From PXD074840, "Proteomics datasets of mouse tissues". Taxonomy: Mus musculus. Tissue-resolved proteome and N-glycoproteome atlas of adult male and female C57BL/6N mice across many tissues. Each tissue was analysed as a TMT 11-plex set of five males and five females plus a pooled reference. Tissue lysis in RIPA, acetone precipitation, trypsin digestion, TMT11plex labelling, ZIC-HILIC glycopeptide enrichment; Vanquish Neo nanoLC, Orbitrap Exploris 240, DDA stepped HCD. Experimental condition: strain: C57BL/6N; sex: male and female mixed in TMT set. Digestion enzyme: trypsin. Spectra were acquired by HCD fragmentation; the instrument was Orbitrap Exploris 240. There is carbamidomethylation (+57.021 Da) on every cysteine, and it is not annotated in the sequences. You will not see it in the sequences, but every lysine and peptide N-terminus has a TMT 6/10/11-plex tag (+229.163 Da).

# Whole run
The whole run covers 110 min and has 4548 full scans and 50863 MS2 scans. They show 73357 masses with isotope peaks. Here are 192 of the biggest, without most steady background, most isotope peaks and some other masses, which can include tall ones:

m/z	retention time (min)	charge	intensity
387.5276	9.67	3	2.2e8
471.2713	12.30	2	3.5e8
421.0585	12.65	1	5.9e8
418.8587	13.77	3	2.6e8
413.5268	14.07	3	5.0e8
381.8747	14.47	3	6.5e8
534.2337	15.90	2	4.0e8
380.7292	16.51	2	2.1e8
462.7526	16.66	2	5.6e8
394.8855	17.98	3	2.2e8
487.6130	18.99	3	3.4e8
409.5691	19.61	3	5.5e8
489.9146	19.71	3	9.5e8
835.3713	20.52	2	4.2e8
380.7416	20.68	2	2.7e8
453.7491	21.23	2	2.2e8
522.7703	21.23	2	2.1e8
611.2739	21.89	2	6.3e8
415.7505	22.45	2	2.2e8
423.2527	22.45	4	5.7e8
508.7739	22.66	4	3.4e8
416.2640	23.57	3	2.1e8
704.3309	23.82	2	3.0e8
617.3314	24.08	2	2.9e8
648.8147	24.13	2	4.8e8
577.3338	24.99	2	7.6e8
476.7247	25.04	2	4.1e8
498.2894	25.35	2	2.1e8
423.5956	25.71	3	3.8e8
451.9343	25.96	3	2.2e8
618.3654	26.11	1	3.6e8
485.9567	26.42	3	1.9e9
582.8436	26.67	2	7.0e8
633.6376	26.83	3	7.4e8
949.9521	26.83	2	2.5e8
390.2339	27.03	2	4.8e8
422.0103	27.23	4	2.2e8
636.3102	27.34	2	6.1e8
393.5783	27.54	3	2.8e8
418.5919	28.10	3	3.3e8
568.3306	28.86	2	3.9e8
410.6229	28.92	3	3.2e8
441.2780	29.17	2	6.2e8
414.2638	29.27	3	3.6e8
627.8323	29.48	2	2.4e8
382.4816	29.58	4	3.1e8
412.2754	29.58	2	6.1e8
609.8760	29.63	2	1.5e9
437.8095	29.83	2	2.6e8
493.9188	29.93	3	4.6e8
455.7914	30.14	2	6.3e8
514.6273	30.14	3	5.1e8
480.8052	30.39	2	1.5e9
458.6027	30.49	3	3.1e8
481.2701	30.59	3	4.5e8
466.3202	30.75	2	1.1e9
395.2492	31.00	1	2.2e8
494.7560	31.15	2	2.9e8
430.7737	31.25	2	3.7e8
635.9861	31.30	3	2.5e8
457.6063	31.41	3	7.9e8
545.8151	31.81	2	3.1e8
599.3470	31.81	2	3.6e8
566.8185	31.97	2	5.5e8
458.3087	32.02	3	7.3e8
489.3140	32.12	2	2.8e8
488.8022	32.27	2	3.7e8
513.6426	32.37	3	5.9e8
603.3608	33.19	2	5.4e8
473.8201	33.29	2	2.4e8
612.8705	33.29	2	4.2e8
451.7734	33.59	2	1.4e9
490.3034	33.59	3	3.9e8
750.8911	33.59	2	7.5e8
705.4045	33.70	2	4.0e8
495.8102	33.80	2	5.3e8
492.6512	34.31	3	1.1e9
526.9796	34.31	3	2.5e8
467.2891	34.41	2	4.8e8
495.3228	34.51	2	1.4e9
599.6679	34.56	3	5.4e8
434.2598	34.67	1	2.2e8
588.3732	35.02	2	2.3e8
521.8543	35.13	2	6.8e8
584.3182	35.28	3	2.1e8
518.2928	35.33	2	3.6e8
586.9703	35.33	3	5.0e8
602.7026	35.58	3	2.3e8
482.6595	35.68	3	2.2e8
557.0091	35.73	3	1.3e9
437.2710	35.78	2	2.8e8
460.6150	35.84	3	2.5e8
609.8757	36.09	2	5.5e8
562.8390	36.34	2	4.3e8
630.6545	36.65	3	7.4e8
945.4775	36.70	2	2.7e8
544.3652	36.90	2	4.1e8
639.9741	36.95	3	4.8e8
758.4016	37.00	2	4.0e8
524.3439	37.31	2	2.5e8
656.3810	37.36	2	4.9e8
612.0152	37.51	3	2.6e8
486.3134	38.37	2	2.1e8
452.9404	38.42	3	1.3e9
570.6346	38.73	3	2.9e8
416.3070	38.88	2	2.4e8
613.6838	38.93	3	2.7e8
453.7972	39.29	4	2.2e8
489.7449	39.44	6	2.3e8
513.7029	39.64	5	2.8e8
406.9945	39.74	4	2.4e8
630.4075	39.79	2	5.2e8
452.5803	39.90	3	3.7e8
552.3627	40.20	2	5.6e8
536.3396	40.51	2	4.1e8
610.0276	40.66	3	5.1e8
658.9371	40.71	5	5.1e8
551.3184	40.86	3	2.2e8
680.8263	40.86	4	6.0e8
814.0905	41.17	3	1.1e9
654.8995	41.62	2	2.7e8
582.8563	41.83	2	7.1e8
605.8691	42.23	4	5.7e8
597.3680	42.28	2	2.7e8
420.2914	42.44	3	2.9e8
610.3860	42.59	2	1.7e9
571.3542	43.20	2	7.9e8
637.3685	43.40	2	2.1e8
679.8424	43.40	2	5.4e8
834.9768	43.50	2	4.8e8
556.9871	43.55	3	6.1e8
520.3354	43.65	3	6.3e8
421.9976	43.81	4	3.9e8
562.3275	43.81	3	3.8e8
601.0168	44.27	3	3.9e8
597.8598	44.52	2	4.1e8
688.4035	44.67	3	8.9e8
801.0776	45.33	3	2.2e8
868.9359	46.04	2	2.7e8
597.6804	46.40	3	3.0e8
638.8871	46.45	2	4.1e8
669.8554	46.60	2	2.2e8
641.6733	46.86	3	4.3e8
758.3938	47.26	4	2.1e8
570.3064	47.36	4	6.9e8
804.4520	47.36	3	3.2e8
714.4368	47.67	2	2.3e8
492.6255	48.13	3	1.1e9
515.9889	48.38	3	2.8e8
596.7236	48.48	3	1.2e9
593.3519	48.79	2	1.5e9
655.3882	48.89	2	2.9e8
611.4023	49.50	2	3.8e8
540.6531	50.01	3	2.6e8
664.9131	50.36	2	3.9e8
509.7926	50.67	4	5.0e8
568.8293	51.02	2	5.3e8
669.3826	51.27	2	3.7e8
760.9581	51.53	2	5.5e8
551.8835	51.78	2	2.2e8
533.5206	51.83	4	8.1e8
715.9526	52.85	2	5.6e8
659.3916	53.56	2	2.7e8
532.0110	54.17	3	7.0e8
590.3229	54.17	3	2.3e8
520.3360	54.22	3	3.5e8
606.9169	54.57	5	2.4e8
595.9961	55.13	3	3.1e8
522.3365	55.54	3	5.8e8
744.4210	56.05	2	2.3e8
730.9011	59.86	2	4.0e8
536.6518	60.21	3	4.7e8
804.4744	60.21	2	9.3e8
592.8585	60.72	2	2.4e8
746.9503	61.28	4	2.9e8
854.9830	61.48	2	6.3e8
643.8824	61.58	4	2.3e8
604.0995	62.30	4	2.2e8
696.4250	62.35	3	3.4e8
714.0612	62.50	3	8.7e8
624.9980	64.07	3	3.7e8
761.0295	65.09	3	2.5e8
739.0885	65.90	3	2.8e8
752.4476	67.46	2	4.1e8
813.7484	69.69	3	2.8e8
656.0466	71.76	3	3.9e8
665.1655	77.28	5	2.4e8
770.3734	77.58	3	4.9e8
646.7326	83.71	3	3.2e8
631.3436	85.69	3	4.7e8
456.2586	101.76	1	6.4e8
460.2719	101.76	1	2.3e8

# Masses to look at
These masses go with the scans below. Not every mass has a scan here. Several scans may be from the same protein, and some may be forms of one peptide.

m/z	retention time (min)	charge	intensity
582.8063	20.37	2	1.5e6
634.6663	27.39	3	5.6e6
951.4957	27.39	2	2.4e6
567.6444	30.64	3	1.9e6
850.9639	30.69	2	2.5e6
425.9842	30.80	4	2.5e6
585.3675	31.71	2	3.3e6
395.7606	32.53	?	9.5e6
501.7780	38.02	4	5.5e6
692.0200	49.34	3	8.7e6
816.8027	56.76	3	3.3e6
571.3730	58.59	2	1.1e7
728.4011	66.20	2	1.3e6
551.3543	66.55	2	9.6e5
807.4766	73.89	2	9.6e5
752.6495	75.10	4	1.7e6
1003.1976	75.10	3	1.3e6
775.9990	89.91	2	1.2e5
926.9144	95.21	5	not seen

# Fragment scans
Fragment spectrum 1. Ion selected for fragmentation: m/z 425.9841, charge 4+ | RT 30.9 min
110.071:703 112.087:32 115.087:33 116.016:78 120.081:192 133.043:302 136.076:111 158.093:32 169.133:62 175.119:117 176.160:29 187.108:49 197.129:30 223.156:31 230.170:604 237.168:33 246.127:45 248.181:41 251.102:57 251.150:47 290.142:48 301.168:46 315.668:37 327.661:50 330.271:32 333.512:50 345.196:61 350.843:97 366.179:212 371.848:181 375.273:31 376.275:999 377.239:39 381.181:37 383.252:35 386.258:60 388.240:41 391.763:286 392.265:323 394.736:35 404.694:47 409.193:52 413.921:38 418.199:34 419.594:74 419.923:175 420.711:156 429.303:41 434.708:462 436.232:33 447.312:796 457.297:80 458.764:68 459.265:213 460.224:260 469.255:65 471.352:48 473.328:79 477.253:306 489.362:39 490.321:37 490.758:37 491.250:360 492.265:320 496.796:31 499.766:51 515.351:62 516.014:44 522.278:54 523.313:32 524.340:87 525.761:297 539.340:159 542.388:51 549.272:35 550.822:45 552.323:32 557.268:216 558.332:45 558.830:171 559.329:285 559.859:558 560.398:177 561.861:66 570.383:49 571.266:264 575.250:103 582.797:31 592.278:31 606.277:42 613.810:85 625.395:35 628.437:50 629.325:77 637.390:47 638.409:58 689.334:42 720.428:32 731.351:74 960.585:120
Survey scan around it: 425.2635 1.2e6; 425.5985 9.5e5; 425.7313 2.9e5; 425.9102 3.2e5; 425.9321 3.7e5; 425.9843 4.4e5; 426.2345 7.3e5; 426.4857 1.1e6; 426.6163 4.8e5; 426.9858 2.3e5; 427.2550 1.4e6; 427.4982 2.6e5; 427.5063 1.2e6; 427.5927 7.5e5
Putative IDs: {"DDDRHLCLAK": "secure, 99%"}
Source protein: Olfactomedin-like protein 3 (Olfml3, Q8BK62)
Assigned peaks:
  110.071 immonium H
  112.087 immonium R-NH3
  133.043 immonium C(cam)
  230.170 cleaved tag
  290.142 b5+++
  345.196 b1
  366.179 b4++
  376.275 y1
  381.181 b7+++
  409.193 internal DRH
  429.303 y2-H2O
  434.708 b5++
  447.312 y2
  460.224 b2
  491.250 b6++
  522.278 internal DRHL
  542.388 y3-H2O
  560.398 y3
  571.266 b7++
  575.250 b3
  720.428 y4
  731.351 b4

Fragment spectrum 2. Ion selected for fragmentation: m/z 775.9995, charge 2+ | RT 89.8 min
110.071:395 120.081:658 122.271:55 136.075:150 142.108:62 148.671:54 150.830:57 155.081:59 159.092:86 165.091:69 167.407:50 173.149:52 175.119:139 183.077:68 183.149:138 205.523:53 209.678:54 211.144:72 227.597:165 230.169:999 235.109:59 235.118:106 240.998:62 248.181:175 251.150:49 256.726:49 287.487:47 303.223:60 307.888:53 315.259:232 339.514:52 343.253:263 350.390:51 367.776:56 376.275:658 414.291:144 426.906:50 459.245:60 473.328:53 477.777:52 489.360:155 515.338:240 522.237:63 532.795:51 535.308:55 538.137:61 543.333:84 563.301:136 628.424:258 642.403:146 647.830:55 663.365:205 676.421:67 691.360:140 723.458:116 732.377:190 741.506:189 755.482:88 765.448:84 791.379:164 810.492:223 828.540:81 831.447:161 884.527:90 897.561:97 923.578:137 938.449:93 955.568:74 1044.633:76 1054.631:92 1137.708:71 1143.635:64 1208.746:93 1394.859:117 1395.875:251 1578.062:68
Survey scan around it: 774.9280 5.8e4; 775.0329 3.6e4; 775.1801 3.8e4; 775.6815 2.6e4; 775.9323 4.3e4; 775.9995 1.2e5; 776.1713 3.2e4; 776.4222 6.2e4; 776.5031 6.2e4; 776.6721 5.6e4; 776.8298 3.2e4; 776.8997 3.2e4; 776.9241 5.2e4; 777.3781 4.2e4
Putative IDs: {"IATLISSFLK": "secure, 99%"}
Source protein: Phosphoacetylglucosamine mutase (Pgm3, Q9CYR6)
Assigned peaks:
  120.081 immonium F
  230.169 cleaved tag
  315.259 a1
  343.253 b1
  376.275 y1
  414.291 b2
  489.360 y2
  515.338 b3
  628.424 b4
  723.458 y4
  741.506 b5
  810.492 y5
  828.540 b6
  897.561 b7-H2O
  923.578 y6
  1044.633 b8-H2O
  1137.708 y8
  1208.746 y9
Further peaks fit a co-eluting peptide: LAEVLEAVMPHLDQTPSPLVSSVFHR, 4+, precursor 776.17. Ions: y1 175.119, y3 459.245, b3 543.333, b4 642.403, y6 732.377, b5 755.482, y7 831.447, b6 884.527, b7 955.568, b8 1054.631

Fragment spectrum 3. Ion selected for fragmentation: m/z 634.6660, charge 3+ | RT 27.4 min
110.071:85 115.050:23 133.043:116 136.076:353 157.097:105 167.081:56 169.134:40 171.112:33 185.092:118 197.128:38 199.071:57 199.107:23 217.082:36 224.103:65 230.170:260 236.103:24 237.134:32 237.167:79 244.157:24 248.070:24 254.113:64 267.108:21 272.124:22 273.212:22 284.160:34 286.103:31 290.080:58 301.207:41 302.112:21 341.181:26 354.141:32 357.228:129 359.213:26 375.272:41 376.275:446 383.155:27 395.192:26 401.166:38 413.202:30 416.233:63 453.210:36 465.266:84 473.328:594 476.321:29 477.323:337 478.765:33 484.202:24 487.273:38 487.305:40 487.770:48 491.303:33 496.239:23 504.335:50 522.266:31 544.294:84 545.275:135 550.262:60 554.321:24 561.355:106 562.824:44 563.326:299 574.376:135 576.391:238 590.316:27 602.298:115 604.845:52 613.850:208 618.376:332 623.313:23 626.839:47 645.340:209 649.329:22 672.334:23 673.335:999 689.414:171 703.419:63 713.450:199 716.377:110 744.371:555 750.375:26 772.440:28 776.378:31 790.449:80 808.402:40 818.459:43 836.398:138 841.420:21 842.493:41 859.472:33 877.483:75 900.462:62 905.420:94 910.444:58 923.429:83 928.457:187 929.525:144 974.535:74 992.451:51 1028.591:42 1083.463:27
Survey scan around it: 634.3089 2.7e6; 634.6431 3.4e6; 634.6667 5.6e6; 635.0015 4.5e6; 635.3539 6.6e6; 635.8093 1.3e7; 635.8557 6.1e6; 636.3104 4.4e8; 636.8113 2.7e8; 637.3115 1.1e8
Putative IDs: {"AEDGAAPSPSSETPK": "secure, 98%"}
Source protein: Myristoylated alanine-rich C-kinase substrate (Marcks, P26645)
Assigned peaks:
  230.170 cleaved tag
  237.167 y2++
  254.113 internal SPS-H2O
  272.124 internal SPS
  273.212 a1
  301.207 b1
  376.275 y1
  401.166 internal PSSE
  473.328 y2
  478.765 y7-H2O++
  487.770 y7++
  545.275 b3
  574.376 y3
  602.298 b4
  645.340 a5
  673.335 b5
  703.419 y4
  716.377 a6
  744.371 b6
  772.440 y5-H2O
  790.449 y5
  841.420 b7
  859.472 y6-H2O
  877.483 y6
  900.462 a8
  910.444 b8-H2O
  928.457 b8
  974.535 y7
Further peaks fit a co-eluting peptide: TCVADESAANCDK, 3+, precursor 633.63. Ions: y2 491.303, b3 590.316, b5 776.378, b6 905.420, b7 992.451

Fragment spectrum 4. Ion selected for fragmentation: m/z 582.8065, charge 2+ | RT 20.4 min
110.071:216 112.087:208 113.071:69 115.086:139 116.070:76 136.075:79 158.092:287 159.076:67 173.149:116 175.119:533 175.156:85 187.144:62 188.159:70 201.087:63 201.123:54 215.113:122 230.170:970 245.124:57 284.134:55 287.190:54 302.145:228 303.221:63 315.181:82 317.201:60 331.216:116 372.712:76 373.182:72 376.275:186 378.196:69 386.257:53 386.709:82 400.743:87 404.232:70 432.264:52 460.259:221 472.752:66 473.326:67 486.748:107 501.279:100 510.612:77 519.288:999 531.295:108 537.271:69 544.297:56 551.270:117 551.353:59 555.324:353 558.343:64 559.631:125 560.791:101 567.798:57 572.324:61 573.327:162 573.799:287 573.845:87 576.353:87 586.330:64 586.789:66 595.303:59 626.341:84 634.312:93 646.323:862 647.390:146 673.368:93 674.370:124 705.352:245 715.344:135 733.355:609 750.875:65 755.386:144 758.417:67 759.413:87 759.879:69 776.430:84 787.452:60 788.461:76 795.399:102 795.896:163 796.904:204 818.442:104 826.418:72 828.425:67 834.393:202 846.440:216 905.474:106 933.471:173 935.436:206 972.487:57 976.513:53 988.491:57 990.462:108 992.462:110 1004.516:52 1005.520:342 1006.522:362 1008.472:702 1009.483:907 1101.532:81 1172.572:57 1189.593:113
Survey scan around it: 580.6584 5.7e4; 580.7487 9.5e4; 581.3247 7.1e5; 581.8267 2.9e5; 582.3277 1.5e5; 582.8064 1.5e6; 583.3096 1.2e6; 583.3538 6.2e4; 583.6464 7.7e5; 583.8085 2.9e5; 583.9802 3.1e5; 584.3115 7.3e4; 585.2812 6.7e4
Putative IDs: {"TEADSISGR": "secure, 99%"}
Source protein: Olfactomedin-like protein 3 (Olfml3, Q8BK62)
Assigned peaks:
  112.087 immonium R-NH3
  158.092 y1-NH3
  175.119 y1
  215.113 y2-NH3
  230.170 cleaved tag
  302.145 y3-NH3
  303.221 a1
  331.216 b1
  460.259 b2
  501.279 y5-H2O
  519.288 y5
  531.295 b3
  573.799 precursor-H2O++
  634.312 y6
  646.323 b4
  705.352 y7
  715.344 b5-H2O
  733.355 b5
  818.442 a6
  828.425 b6-H2O
  834.393 y8
  846.440 b6
  905.474 a7
  933.471 b7
  972.487 b8-H2O

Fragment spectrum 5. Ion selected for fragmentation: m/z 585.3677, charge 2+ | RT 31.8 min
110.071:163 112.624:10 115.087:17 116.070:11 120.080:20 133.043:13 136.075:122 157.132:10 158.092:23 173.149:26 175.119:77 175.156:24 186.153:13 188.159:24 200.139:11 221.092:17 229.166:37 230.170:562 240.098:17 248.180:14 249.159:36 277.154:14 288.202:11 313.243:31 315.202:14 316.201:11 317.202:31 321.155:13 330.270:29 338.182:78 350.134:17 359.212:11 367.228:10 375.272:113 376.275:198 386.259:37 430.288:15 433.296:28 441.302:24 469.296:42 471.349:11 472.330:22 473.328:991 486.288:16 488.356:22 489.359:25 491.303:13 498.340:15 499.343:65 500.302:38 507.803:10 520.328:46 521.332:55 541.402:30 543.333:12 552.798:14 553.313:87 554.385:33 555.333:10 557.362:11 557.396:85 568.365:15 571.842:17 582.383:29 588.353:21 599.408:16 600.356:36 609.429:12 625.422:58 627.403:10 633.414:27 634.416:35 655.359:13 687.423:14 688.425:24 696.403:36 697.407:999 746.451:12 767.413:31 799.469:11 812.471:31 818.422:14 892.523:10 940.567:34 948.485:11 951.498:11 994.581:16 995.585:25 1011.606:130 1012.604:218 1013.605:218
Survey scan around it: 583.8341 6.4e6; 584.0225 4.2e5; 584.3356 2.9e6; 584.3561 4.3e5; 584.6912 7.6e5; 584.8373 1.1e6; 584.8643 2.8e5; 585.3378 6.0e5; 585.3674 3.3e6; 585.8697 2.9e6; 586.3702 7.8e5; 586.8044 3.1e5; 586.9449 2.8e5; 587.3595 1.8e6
Putative IDs: {"SSPVPPK": "outside chance, 35%"}
Source protein: Rho-related GTP-binding protein Rho6 (Rnd1, Q8BLR7), if the peptide is right
Assigned peaks:
  230.170 cleaved tag
  317.202 b1
  376.275 y1
  473.328 y2
  600.356 b4
  697.407 b5

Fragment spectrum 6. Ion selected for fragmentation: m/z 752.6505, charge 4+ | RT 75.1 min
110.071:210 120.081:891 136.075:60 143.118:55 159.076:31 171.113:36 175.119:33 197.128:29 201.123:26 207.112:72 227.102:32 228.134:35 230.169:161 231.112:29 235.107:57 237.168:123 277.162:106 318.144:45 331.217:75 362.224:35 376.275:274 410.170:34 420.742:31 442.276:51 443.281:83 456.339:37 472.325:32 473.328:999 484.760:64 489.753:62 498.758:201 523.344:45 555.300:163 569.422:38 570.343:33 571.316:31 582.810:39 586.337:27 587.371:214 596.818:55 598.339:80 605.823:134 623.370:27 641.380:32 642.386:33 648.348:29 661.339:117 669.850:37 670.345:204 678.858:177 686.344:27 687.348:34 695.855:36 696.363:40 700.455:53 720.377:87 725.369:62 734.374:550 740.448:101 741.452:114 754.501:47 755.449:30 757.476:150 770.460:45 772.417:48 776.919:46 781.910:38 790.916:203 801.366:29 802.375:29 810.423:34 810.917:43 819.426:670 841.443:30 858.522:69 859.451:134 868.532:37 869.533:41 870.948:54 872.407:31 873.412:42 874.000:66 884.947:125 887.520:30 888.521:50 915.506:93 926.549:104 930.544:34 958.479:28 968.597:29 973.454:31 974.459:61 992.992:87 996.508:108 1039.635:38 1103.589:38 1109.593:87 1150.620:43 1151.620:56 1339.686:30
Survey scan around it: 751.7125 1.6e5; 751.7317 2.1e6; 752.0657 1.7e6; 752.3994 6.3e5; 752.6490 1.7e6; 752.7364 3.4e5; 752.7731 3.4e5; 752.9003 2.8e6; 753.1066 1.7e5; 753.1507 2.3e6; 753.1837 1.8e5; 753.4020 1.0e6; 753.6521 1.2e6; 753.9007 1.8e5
Putative IDs: {"TPGTWSHITEQIGMFSFTGLNPK": "secure, 99%"}
Source protein: Aspartate aminotransferase, cytoplasmic (Got1, P05201)
Assigned peaks:
  110.071 immonium H
  120.081 immonium F
  143.118 internal IG-CO
  159.076 internal GT
  171.113 internal IG
  207.112 internal FS-CO
  228.134 internal LN
  230.169 cleaved tag
  235.107 internal FS
  237.168 y2++
  331.217 b1
  376.275 y1
  473.328 y2
  489.753 b7-H2O++
  498.758 b7++
  555.300 b8++
  570.343 y3-NH3
  586.337 b4
  587.371 y3
  596.818 b9-H2O++
  605.823 b9++
  661.339 b10-H2O++
  670.345 b10++
  700.455 y4
  725.369 b11-H2O++
  734.374 b11++
  740.448 y5-NH3
  757.476 y5
  772.417 b5
  781.910 b12-H2O++
  790.916 b12++
  810.423 b13-H2O++
  810.917 b13-NH3++
  819.426 b13++
  841.443 b6-H2O
  858.522 y6
  859.451 b6
  884.947 b14++
  958.479 b15++
  992.992 b16-H2O++
  996.508 b7
  1109.593 b8
  1339.686 b10

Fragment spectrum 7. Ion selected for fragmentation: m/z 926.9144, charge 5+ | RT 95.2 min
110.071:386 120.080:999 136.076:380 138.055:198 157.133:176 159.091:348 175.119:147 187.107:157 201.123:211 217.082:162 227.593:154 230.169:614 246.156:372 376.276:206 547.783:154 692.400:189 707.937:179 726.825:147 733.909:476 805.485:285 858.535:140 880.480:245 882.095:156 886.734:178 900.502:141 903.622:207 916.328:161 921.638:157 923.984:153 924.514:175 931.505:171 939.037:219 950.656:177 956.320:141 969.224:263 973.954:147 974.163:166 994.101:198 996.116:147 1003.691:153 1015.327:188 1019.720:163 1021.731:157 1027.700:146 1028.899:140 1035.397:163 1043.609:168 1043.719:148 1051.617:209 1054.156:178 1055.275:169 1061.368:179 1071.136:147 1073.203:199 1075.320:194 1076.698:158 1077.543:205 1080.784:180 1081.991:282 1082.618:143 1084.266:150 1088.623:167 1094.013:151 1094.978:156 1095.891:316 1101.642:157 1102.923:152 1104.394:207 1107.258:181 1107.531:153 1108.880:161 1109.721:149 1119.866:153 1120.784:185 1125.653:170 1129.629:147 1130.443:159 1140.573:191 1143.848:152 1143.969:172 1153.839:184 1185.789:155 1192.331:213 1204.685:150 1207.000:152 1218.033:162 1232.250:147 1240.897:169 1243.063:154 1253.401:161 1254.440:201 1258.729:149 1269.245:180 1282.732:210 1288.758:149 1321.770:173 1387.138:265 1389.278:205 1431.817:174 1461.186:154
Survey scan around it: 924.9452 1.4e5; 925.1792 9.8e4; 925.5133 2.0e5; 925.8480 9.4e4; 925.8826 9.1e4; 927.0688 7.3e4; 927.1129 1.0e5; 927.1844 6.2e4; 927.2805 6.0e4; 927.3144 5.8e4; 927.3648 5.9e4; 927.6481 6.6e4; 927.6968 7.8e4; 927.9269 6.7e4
Putative IDs: no confident match

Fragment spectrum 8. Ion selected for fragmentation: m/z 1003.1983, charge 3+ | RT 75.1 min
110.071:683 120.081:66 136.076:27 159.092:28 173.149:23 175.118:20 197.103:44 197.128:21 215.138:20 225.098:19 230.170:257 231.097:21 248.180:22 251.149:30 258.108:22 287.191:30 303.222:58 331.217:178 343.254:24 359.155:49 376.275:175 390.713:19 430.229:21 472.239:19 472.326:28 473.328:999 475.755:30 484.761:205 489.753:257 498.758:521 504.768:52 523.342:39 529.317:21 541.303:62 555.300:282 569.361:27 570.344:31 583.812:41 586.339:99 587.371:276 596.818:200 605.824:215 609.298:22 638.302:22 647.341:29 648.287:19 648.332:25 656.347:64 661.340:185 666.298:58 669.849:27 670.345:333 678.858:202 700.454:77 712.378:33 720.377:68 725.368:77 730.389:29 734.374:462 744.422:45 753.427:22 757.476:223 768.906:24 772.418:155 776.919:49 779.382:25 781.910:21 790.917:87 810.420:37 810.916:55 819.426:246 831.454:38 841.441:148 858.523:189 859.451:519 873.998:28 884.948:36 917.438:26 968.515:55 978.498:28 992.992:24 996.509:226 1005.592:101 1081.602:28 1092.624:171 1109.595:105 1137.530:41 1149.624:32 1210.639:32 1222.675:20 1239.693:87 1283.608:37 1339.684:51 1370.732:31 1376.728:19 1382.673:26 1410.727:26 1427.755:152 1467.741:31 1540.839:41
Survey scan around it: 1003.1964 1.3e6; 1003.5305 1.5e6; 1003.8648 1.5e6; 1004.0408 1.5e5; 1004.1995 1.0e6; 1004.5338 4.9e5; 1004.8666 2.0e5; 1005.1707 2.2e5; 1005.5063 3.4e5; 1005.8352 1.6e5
The same neutral mass as scan 6, in a different charge state and at about the same time. Recurring here: that scan's b13++, b14++, y1, y2, y3, y4, y5 and y6.
Putative IDs: {"TPGTWSHITEQIGMFSFTGLNPK": "secure, 98%"}
Source protein: Aspartate aminotransferase, cytoplasmic (Got1, P05201)
Assigned peaks:
  110.071 immonium H
  120.081 immonium F
  159.092 immonium W
  197.103 internal SH-CO
  197.128 internal IT-H2O
  215.138 internal IT
  225.098 internal SH
  230.170 cleaved tag
  231.097 internal TE
  251.149 internal HI
  258.108 internal EQ
  303.222 a1
  331.217 b1
  359.155 internal TEQ
  376.275 y1
  472.239 internal ITEQ
  473.328 y2
  489.753 b7-H2O++
  498.758 b7++
  555.300 b8++
  569.361 y3-H2O
  570.344 y3-NH3
  586.339 b4
  587.371 y3
  596.818 b9-H2O++
  605.824 b9++
  661.340 b10-H2O++
  666.298 internal PGTWSH
  670.345 b10++
  700.454 y4
  725.368 b11-H2O++
  734.374 b11++
  744.422 a5
  757.476 y5
  772.418 b5
  781.910 b12-H2O++
  790.917 b12++
  810.420 b13-H2O++
  810.916 b13-NH3++
  819.426 b13++
  831.454 a6
  841.441 b6-H2O
  858.523 y6
  859.451 b6
  884.948 b14++
  968.515 a7
  978.498 b7-H2O
  992.992 b16-H2O++
  996.509 b7
  1005.592 y7
  1081.602 a8
  1092.624 y8
  1109.595 b8
  1210.639 b9
  1222.675 y9-NH3
  1239.693 y9
  1339.684 b10
  1370.732 y10
  1410.727 y11-NH3
  1427.755 y11
  1467.741 b11
  1540.839 y12

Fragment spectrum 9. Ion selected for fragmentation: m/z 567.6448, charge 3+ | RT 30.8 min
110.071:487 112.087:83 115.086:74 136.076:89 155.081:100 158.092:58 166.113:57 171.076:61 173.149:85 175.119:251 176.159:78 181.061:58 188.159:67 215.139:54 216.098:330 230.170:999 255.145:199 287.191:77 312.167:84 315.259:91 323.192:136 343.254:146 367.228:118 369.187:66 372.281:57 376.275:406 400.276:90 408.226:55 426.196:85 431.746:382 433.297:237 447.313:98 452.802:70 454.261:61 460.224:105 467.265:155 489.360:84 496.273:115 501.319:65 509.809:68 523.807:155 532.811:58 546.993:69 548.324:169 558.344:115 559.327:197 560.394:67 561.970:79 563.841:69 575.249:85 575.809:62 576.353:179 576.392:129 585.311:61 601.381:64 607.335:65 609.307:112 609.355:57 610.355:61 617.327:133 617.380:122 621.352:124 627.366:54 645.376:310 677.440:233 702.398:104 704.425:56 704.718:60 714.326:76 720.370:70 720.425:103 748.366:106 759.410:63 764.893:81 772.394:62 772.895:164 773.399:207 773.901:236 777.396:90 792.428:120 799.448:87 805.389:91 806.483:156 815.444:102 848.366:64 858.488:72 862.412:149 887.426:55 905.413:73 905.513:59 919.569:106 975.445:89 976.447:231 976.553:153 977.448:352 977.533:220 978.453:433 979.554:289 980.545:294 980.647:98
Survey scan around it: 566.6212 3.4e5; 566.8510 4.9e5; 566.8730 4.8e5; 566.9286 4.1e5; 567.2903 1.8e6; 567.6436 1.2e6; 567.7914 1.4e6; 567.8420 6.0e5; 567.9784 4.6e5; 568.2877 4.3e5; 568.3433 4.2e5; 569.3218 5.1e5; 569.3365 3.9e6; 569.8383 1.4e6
Same neutral mass as scan 1, at another charge and at about the same time. Recurring here: scan 1's b2, b3, y1, y2, y3 and y4.
Putative IDs: {"DDDRHLCLAK": "probable, 90%"}
Source protein: Olfactomedin-like protein 3 (Olfml3, Q8BK62)
Assigned peaks:
  110.071 immonium H
  112.087 immonium R-NH3
  230.170 cleaved tag
  376.275 y1
  426.196 b5-NH3++
  447.313 y2
  460.224 b2
  560.394 y3
  561.970 precursor-NH3+++
  563.841 y7++
  575.249 b3
  621.352 y8++
  714.326 b4-NH3
  720.425 y4
Further peaks fit a co-eluting peptide: GLCGMGGPR, 2+, precursor 567.29. Ions: y1 175.119, b2 400.276, b4 617.327, b5 748.366, b6 805.389, b7 862.412

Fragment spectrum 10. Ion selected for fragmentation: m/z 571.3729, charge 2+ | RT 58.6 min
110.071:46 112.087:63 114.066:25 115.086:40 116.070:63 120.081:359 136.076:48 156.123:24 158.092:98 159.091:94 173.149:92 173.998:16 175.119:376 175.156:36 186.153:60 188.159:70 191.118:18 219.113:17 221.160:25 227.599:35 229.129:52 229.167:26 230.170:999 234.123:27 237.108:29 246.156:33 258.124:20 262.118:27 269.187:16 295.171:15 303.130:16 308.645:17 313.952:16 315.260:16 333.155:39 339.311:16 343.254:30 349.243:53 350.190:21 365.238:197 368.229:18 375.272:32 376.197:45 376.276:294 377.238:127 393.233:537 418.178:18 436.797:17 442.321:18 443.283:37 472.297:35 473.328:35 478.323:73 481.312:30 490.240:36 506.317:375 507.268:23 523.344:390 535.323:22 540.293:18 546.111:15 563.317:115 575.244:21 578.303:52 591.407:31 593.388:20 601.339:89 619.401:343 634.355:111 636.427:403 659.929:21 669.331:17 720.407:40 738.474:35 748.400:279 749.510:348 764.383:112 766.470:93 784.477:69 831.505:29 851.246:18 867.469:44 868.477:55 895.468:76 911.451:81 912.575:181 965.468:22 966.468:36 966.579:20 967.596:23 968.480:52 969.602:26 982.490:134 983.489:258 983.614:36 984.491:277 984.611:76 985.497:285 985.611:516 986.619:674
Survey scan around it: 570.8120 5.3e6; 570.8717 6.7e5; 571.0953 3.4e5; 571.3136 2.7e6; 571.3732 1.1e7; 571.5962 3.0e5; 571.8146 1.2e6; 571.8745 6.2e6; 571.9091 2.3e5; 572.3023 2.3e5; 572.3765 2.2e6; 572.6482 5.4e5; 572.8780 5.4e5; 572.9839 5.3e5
Putative IDs: unidentified
Some peaks fit a peptide that may have been co-isolated: FWANFAR, 2+, precursor 570.81. Ions: y1 175.119, y2 246.156, y4 507.268, b2 563.317, y5 578.303, b3 634.355, b4 748.400, y6 764.383, b5 895.468

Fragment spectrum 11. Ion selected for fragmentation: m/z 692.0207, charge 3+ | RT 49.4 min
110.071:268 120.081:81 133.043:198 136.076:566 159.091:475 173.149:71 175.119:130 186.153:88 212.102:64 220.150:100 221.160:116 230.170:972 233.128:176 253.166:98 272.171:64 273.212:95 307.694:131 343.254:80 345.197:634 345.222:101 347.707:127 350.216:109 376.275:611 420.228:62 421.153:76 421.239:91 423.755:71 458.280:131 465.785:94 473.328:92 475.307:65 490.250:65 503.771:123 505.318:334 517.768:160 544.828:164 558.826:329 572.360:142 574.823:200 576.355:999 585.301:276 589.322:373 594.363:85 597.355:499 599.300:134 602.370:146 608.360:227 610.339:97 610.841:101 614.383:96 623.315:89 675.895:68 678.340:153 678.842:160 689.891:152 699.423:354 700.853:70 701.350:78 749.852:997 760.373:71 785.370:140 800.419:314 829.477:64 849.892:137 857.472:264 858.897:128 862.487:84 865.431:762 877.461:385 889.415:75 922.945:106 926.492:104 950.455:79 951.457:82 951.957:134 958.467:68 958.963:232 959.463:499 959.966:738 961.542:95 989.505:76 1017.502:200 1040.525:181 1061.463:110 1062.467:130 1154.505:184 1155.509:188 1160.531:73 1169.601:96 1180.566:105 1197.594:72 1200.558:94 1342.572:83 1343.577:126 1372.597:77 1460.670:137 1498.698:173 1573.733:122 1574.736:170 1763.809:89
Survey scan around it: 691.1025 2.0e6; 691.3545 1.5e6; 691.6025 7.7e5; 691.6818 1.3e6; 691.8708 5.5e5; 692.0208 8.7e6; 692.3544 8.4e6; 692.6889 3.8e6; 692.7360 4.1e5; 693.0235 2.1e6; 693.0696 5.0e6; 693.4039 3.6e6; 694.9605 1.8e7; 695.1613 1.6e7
Putative IDs: {"DIRPYCYWDAEK": "secure, 99%"}
Source protein: Aspartate aminotransferase, cytoplasmic (Got1, P05201)
Assigned peaks:
  133.043 immonium C(cam)
  136.076 immonium Y
  159.091 immonium W
  230.170 cleaved tag
  253.166 y2++
  307.694 b3++
  345.197 b1
  347.707 b4-NH3++
  376.275 y1
  421.153 internal PYC
  458.280 b2
  505.318 y2
  517.768 b6++
  576.355 y3
  597.355 b3-NH3
  599.300 b7++
  614.383 b3
  749.852 b9++
  785.370 b10++
  849.892 b11++
  857.472 b5-NH3
  865.431 y11++
  877.461 y5
  1017.502 b6-NH3
  1040.525 y6
  1169.601 a7
  1180.566 b7-NH3
  1197.594 b7
  1200.558 y7
  1460.670 y9
  1498.698 b9

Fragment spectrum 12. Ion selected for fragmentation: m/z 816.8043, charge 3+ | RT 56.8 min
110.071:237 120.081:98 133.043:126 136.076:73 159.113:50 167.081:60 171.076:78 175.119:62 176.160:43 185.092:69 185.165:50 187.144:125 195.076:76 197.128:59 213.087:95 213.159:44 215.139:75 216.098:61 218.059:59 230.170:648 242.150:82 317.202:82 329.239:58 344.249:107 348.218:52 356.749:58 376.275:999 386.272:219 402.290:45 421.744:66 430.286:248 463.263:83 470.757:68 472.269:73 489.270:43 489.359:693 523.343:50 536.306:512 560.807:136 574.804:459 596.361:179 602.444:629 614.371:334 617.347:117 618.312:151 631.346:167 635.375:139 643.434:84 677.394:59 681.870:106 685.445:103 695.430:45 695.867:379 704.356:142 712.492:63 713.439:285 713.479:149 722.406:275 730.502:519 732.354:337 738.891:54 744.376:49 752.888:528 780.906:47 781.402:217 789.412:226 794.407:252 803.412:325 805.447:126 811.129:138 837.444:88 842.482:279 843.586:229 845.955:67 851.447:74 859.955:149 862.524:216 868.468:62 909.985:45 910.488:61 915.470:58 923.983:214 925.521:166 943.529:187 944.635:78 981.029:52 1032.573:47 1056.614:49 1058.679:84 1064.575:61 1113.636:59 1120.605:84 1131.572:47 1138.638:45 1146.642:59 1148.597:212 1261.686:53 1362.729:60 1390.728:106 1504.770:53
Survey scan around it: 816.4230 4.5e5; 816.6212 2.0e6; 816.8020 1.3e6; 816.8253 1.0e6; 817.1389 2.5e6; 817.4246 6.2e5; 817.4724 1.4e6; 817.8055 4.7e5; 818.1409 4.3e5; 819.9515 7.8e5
Putative IDs: {"RPPGGPGGGGELENTLQLIK": "secure, 99%"}
Source protein: Olfactomedin-like protein 3 (Olfml3, Q8BK62)
Assigned peaks:
  187.144 internal TL-CO
  197.128 internal TL-H2O
  215.139 internal TL
  216.098 internal NT
  230.170 cleaved tag
  242.150 internal LQ
  376.275 y1
  386.272 b1
  489.359 y2
  574.804 b11++
  602.444 y3
  631.346 b12++
  677.394 b5-NH3
  695.867 b13++
  712.492 y4-H2O
  713.479 y4-NH3
  730.502 y4
  744.376 b14-NH3++
  752.888 b14++
  794.407 b15-H2O++
  803.412 b15++
  811.129 precursor-NH3+++
  843.586 y5
  851.447 b16-NH3++
  859.955 b16++
  915.470 b17-NH3++
  923.983 b17++
  944.635 y6
  1058.679 y7
  1120.605 a11
  1131.572 b11-NH3
  1148.597 b11
  1261.686 b12
  1362.729 a13
  1390.728 b13
  1504.770 b14

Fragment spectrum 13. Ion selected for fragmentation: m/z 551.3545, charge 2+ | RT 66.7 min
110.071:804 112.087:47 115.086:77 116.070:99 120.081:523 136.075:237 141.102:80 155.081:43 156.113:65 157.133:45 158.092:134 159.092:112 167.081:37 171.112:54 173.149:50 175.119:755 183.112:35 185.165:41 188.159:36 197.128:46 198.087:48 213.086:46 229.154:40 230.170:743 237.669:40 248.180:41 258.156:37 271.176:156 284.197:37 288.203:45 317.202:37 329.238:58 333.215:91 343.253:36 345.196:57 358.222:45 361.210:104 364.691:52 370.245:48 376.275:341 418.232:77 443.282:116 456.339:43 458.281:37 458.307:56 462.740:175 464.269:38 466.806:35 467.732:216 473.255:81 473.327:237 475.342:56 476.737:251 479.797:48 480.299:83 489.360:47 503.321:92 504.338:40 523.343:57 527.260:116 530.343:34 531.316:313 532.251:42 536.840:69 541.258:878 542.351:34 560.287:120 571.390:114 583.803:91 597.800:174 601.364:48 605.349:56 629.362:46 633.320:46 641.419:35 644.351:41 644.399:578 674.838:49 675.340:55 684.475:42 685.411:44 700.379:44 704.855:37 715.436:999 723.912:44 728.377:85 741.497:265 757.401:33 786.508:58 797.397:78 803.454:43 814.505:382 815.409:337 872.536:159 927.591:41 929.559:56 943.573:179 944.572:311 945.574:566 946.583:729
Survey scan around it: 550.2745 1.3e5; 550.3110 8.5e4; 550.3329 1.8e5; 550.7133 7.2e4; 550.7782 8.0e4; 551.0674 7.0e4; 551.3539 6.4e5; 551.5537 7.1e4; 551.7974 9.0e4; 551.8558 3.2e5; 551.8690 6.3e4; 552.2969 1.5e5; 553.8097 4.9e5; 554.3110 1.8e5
Putative IDs: {"MGLLAVLR": "secure, 99%"}
Source protein: Phosphoacetylglucosamine mutase (Pgm3, Q9CYR6)
Assigned peaks:
  112.087 immonium R-NH3
  158.092 y1-NH3
  175.119 y1
  230.170 cleaved tag
  271.176 y2-NH3
  284.197 internal GLL
  288.203 y2
  333.215 a1
  361.210 b1
  370.245 y3-NH3
  418.232 b2
  458.307 y4
  503.321 a3
  531.316 b3
  542.351 precursor-H2O++
  571.390 y5
  644.399 b4
  684.475 y6
  715.436 b5
  741.497 y7
  786.508 a6
  814.505 b6
  927.591 b7

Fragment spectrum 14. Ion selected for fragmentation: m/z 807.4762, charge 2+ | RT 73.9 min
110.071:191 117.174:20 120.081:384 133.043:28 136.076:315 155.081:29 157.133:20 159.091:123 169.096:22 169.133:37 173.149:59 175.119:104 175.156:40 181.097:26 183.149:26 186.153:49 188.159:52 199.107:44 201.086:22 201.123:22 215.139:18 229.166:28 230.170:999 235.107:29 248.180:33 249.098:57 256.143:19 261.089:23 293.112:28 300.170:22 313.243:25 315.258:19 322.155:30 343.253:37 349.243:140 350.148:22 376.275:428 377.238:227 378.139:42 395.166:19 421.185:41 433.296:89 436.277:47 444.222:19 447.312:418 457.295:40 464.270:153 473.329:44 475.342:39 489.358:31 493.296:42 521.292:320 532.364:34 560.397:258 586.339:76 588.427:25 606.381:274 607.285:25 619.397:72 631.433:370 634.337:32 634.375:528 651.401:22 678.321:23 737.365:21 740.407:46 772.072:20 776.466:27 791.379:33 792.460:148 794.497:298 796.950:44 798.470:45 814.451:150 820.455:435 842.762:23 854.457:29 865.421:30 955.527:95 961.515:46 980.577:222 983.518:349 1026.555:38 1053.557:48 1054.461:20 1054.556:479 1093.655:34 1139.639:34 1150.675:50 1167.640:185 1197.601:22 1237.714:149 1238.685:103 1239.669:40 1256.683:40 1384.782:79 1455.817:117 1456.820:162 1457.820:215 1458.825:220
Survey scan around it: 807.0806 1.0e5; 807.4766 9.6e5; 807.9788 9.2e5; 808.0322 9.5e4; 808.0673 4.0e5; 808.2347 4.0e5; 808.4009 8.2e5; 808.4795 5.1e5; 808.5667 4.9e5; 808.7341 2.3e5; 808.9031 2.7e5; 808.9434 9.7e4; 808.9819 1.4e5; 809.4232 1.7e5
Putative IDs: {"FSGLWYAIAK": "secure, 99%"}
Source protein: Retinol-binding protein 4 (Rbp4, Q00724)
Assigned peaks:
  120.081 immonium F
  136.076 immonium Y
  159.091 immonium W
  230.170 cleaved tag
  235.107 internal YA
  300.170 internal LW
  322.155 internal WY-CO
  349.243 a1
  350.148 internal WY
  376.275 y1
  377.238 b1
  421.185 internal WYA
  436.277 a2
  444.222 internal SGLW
  447.312 y2
  464.270 b2
  493.296 a3
  521.292 b3
  560.397 y3
  606.381 a4
  631.433 y4
  634.375 b4
  792.460 a5
  794.497 y5
  798.470 precursor-H2O++
  820.455 b5
  955.527 a6
  980.577 y6
  983.518 b6
  1026.555 a7
  1054.556 b7
  1093.655 y7
  1139.639 a8
  1150.675 y8
  1167.640 b8
  1237.714 y9
  1238.685 b9

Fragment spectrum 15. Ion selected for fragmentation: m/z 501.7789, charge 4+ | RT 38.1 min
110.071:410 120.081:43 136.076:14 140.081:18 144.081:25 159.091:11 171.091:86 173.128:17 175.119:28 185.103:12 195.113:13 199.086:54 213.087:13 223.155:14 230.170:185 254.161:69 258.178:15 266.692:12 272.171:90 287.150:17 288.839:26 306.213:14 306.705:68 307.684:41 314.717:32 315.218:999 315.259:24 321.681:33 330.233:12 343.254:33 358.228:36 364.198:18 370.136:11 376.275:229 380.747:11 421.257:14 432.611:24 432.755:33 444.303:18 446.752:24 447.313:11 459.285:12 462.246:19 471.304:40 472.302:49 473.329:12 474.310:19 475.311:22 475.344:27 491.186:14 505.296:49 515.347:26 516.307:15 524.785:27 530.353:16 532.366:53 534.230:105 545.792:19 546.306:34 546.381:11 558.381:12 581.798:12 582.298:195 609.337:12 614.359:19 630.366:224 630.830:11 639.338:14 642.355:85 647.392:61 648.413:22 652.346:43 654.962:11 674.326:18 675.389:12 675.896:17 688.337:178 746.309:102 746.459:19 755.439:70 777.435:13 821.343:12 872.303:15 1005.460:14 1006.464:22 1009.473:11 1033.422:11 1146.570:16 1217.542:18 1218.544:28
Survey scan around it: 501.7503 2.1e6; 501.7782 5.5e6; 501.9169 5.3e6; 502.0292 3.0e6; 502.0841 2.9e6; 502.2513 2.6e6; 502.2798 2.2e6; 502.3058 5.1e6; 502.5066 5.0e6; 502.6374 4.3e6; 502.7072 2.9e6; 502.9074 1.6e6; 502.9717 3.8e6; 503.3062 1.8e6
Putative IDs: {"LTADFRDDPDPRK": "secure, 99%"}
Source protein: Aspartate aminotransferase, cytoplasmic (Got1, P05201)
Assigned peaks:
  120.081 immonium F
  213.087 internal DP
  230.170 cleaved tag
  254.161 internal PR
  258.178 y2-NH3++
  266.692 y2++
  306.705 y3-NH3++
  315.218 y3++
  315.259 a1
  343.254 b1
  376.275 y1
  421.257 y5++
  444.303 b2
  524.785 b7++
  534.230 internal DFRD
  582.298 b8++
  630.366 b4
  630.830 b9++
  688.337 b10++
  777.435 b5
  1146.570 b8-NH3

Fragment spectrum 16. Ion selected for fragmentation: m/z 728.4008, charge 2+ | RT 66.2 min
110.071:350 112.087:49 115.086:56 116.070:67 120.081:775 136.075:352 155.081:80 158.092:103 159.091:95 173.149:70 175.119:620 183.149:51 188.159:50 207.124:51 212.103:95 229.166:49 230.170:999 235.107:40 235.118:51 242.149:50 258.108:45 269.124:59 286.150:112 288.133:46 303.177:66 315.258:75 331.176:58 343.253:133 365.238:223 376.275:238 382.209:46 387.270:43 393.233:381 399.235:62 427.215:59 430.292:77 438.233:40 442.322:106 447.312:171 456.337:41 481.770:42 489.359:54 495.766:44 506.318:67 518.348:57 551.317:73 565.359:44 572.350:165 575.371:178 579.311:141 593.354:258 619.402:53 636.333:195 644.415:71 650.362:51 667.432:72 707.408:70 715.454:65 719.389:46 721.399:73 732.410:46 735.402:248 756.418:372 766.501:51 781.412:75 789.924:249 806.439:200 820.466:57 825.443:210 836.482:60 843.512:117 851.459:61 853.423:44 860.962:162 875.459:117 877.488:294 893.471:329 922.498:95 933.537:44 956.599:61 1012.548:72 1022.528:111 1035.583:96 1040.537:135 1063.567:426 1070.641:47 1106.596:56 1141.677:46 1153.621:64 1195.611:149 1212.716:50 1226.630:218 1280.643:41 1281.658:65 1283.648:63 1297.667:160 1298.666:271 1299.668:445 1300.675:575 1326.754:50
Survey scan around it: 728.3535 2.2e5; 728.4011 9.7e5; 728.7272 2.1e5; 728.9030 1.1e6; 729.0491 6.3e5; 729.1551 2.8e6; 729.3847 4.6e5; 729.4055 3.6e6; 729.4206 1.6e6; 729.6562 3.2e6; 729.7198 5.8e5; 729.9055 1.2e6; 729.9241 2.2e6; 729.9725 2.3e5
Putative IDs: {"YWGVASFLQR": "secure, 99%"}
Source protein: Retinol-binding protein 4 (Rbp4, Q00724)
Assigned peaks:
  112.087 immonium R-NH3
  120.081 immonium F
  136.075 immonium Y
  158.092 y1-NH3
  159.091 immonium W
  175.119 y1
  230.170 cleaved tag
  286.150 y2-NH3
  303.177 y2
  365.238 a1
  393.233 b1
  399.235 y3-NH3
  551.317 a2
  579.311 b2
  636.333 b3
  650.362 y5
  707.408 a4
  719.389 precursor-H2O++
  721.399 y6
  735.402 b4
  806.439 b5
  820.466 y7
  875.459 b6-H2O
  877.488 y8
  893.471 b6
  1012.548 a7
  1022.528 b7-H2O
  1040.537 b7
  1063.567 y9
  1153.621 b8

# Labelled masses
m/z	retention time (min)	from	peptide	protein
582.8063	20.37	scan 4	TEADSISGR	Olfml3
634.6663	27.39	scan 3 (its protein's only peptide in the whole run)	AEDGAAPSPSSETPK	Marcks (rests on one peptide)
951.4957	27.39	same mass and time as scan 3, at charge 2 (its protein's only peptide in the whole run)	AEDGAAPSPSSETPK	Marcks (rests on one peptide)
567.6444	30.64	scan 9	DDDRHLCLAK	Olfml3
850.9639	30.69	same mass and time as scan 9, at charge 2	DDDRHLCLAK	Olfml3
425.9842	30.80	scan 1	DDDRHLCLAK	Olfml3
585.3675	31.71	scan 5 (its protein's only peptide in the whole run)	SSPVPPK (only a guess)	Rnd1, if the peptide is right (rests on one peptide)
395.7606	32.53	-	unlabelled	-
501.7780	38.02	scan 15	LTADFRDDPDPRK	Got1
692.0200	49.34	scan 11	DIRPYCYWDAEK	Got1
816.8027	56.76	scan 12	RPPGGPGGGGELENTLQLIK	Olfml3
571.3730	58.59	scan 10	unlabelled	-
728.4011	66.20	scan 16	YWGVASFLQR	Rbp4
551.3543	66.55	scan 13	MGLLAVLR	Pgm3
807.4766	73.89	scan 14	FSGLWYAIAK	Rbp4
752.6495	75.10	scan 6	TPGTWSHITEQIGMFSFTGLNPK	Got1
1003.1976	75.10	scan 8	TPGTWSHITEQIGMFSFTGLNPK	Got1
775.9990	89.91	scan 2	IATLISSFLK	Pgm3
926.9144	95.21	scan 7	unlabelled	-

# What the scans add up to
- Scans 1, 4, 9 and 12: 3 peptides of Olfactomedin-like protein 3 (Olfml3, Q8BK62). These scans cover residues 78-86, 224-243 and 291-300 of its 406 residues.
- Scans 2 and 13: 2 peptides of Phosphoacetylglucosamine mutase (Pgm3, Q9CYR6). These scans cover residues 42-49 and 301-310 of its 542 residues.
- Scans 6, 8, 11 and 15: 3 peptides of Aspartate aminotransferase, cytoplasmic (Got1, P05201). These scans cover residues 21-33, 155-166 and 347-369 of its 413 residues.
- Scans 14 and 16: 2 peptides of Retinol-binding protein 4 (Rbp4, Q00724). These scans cover residues 38-47 and 108-117 of its 201 residues.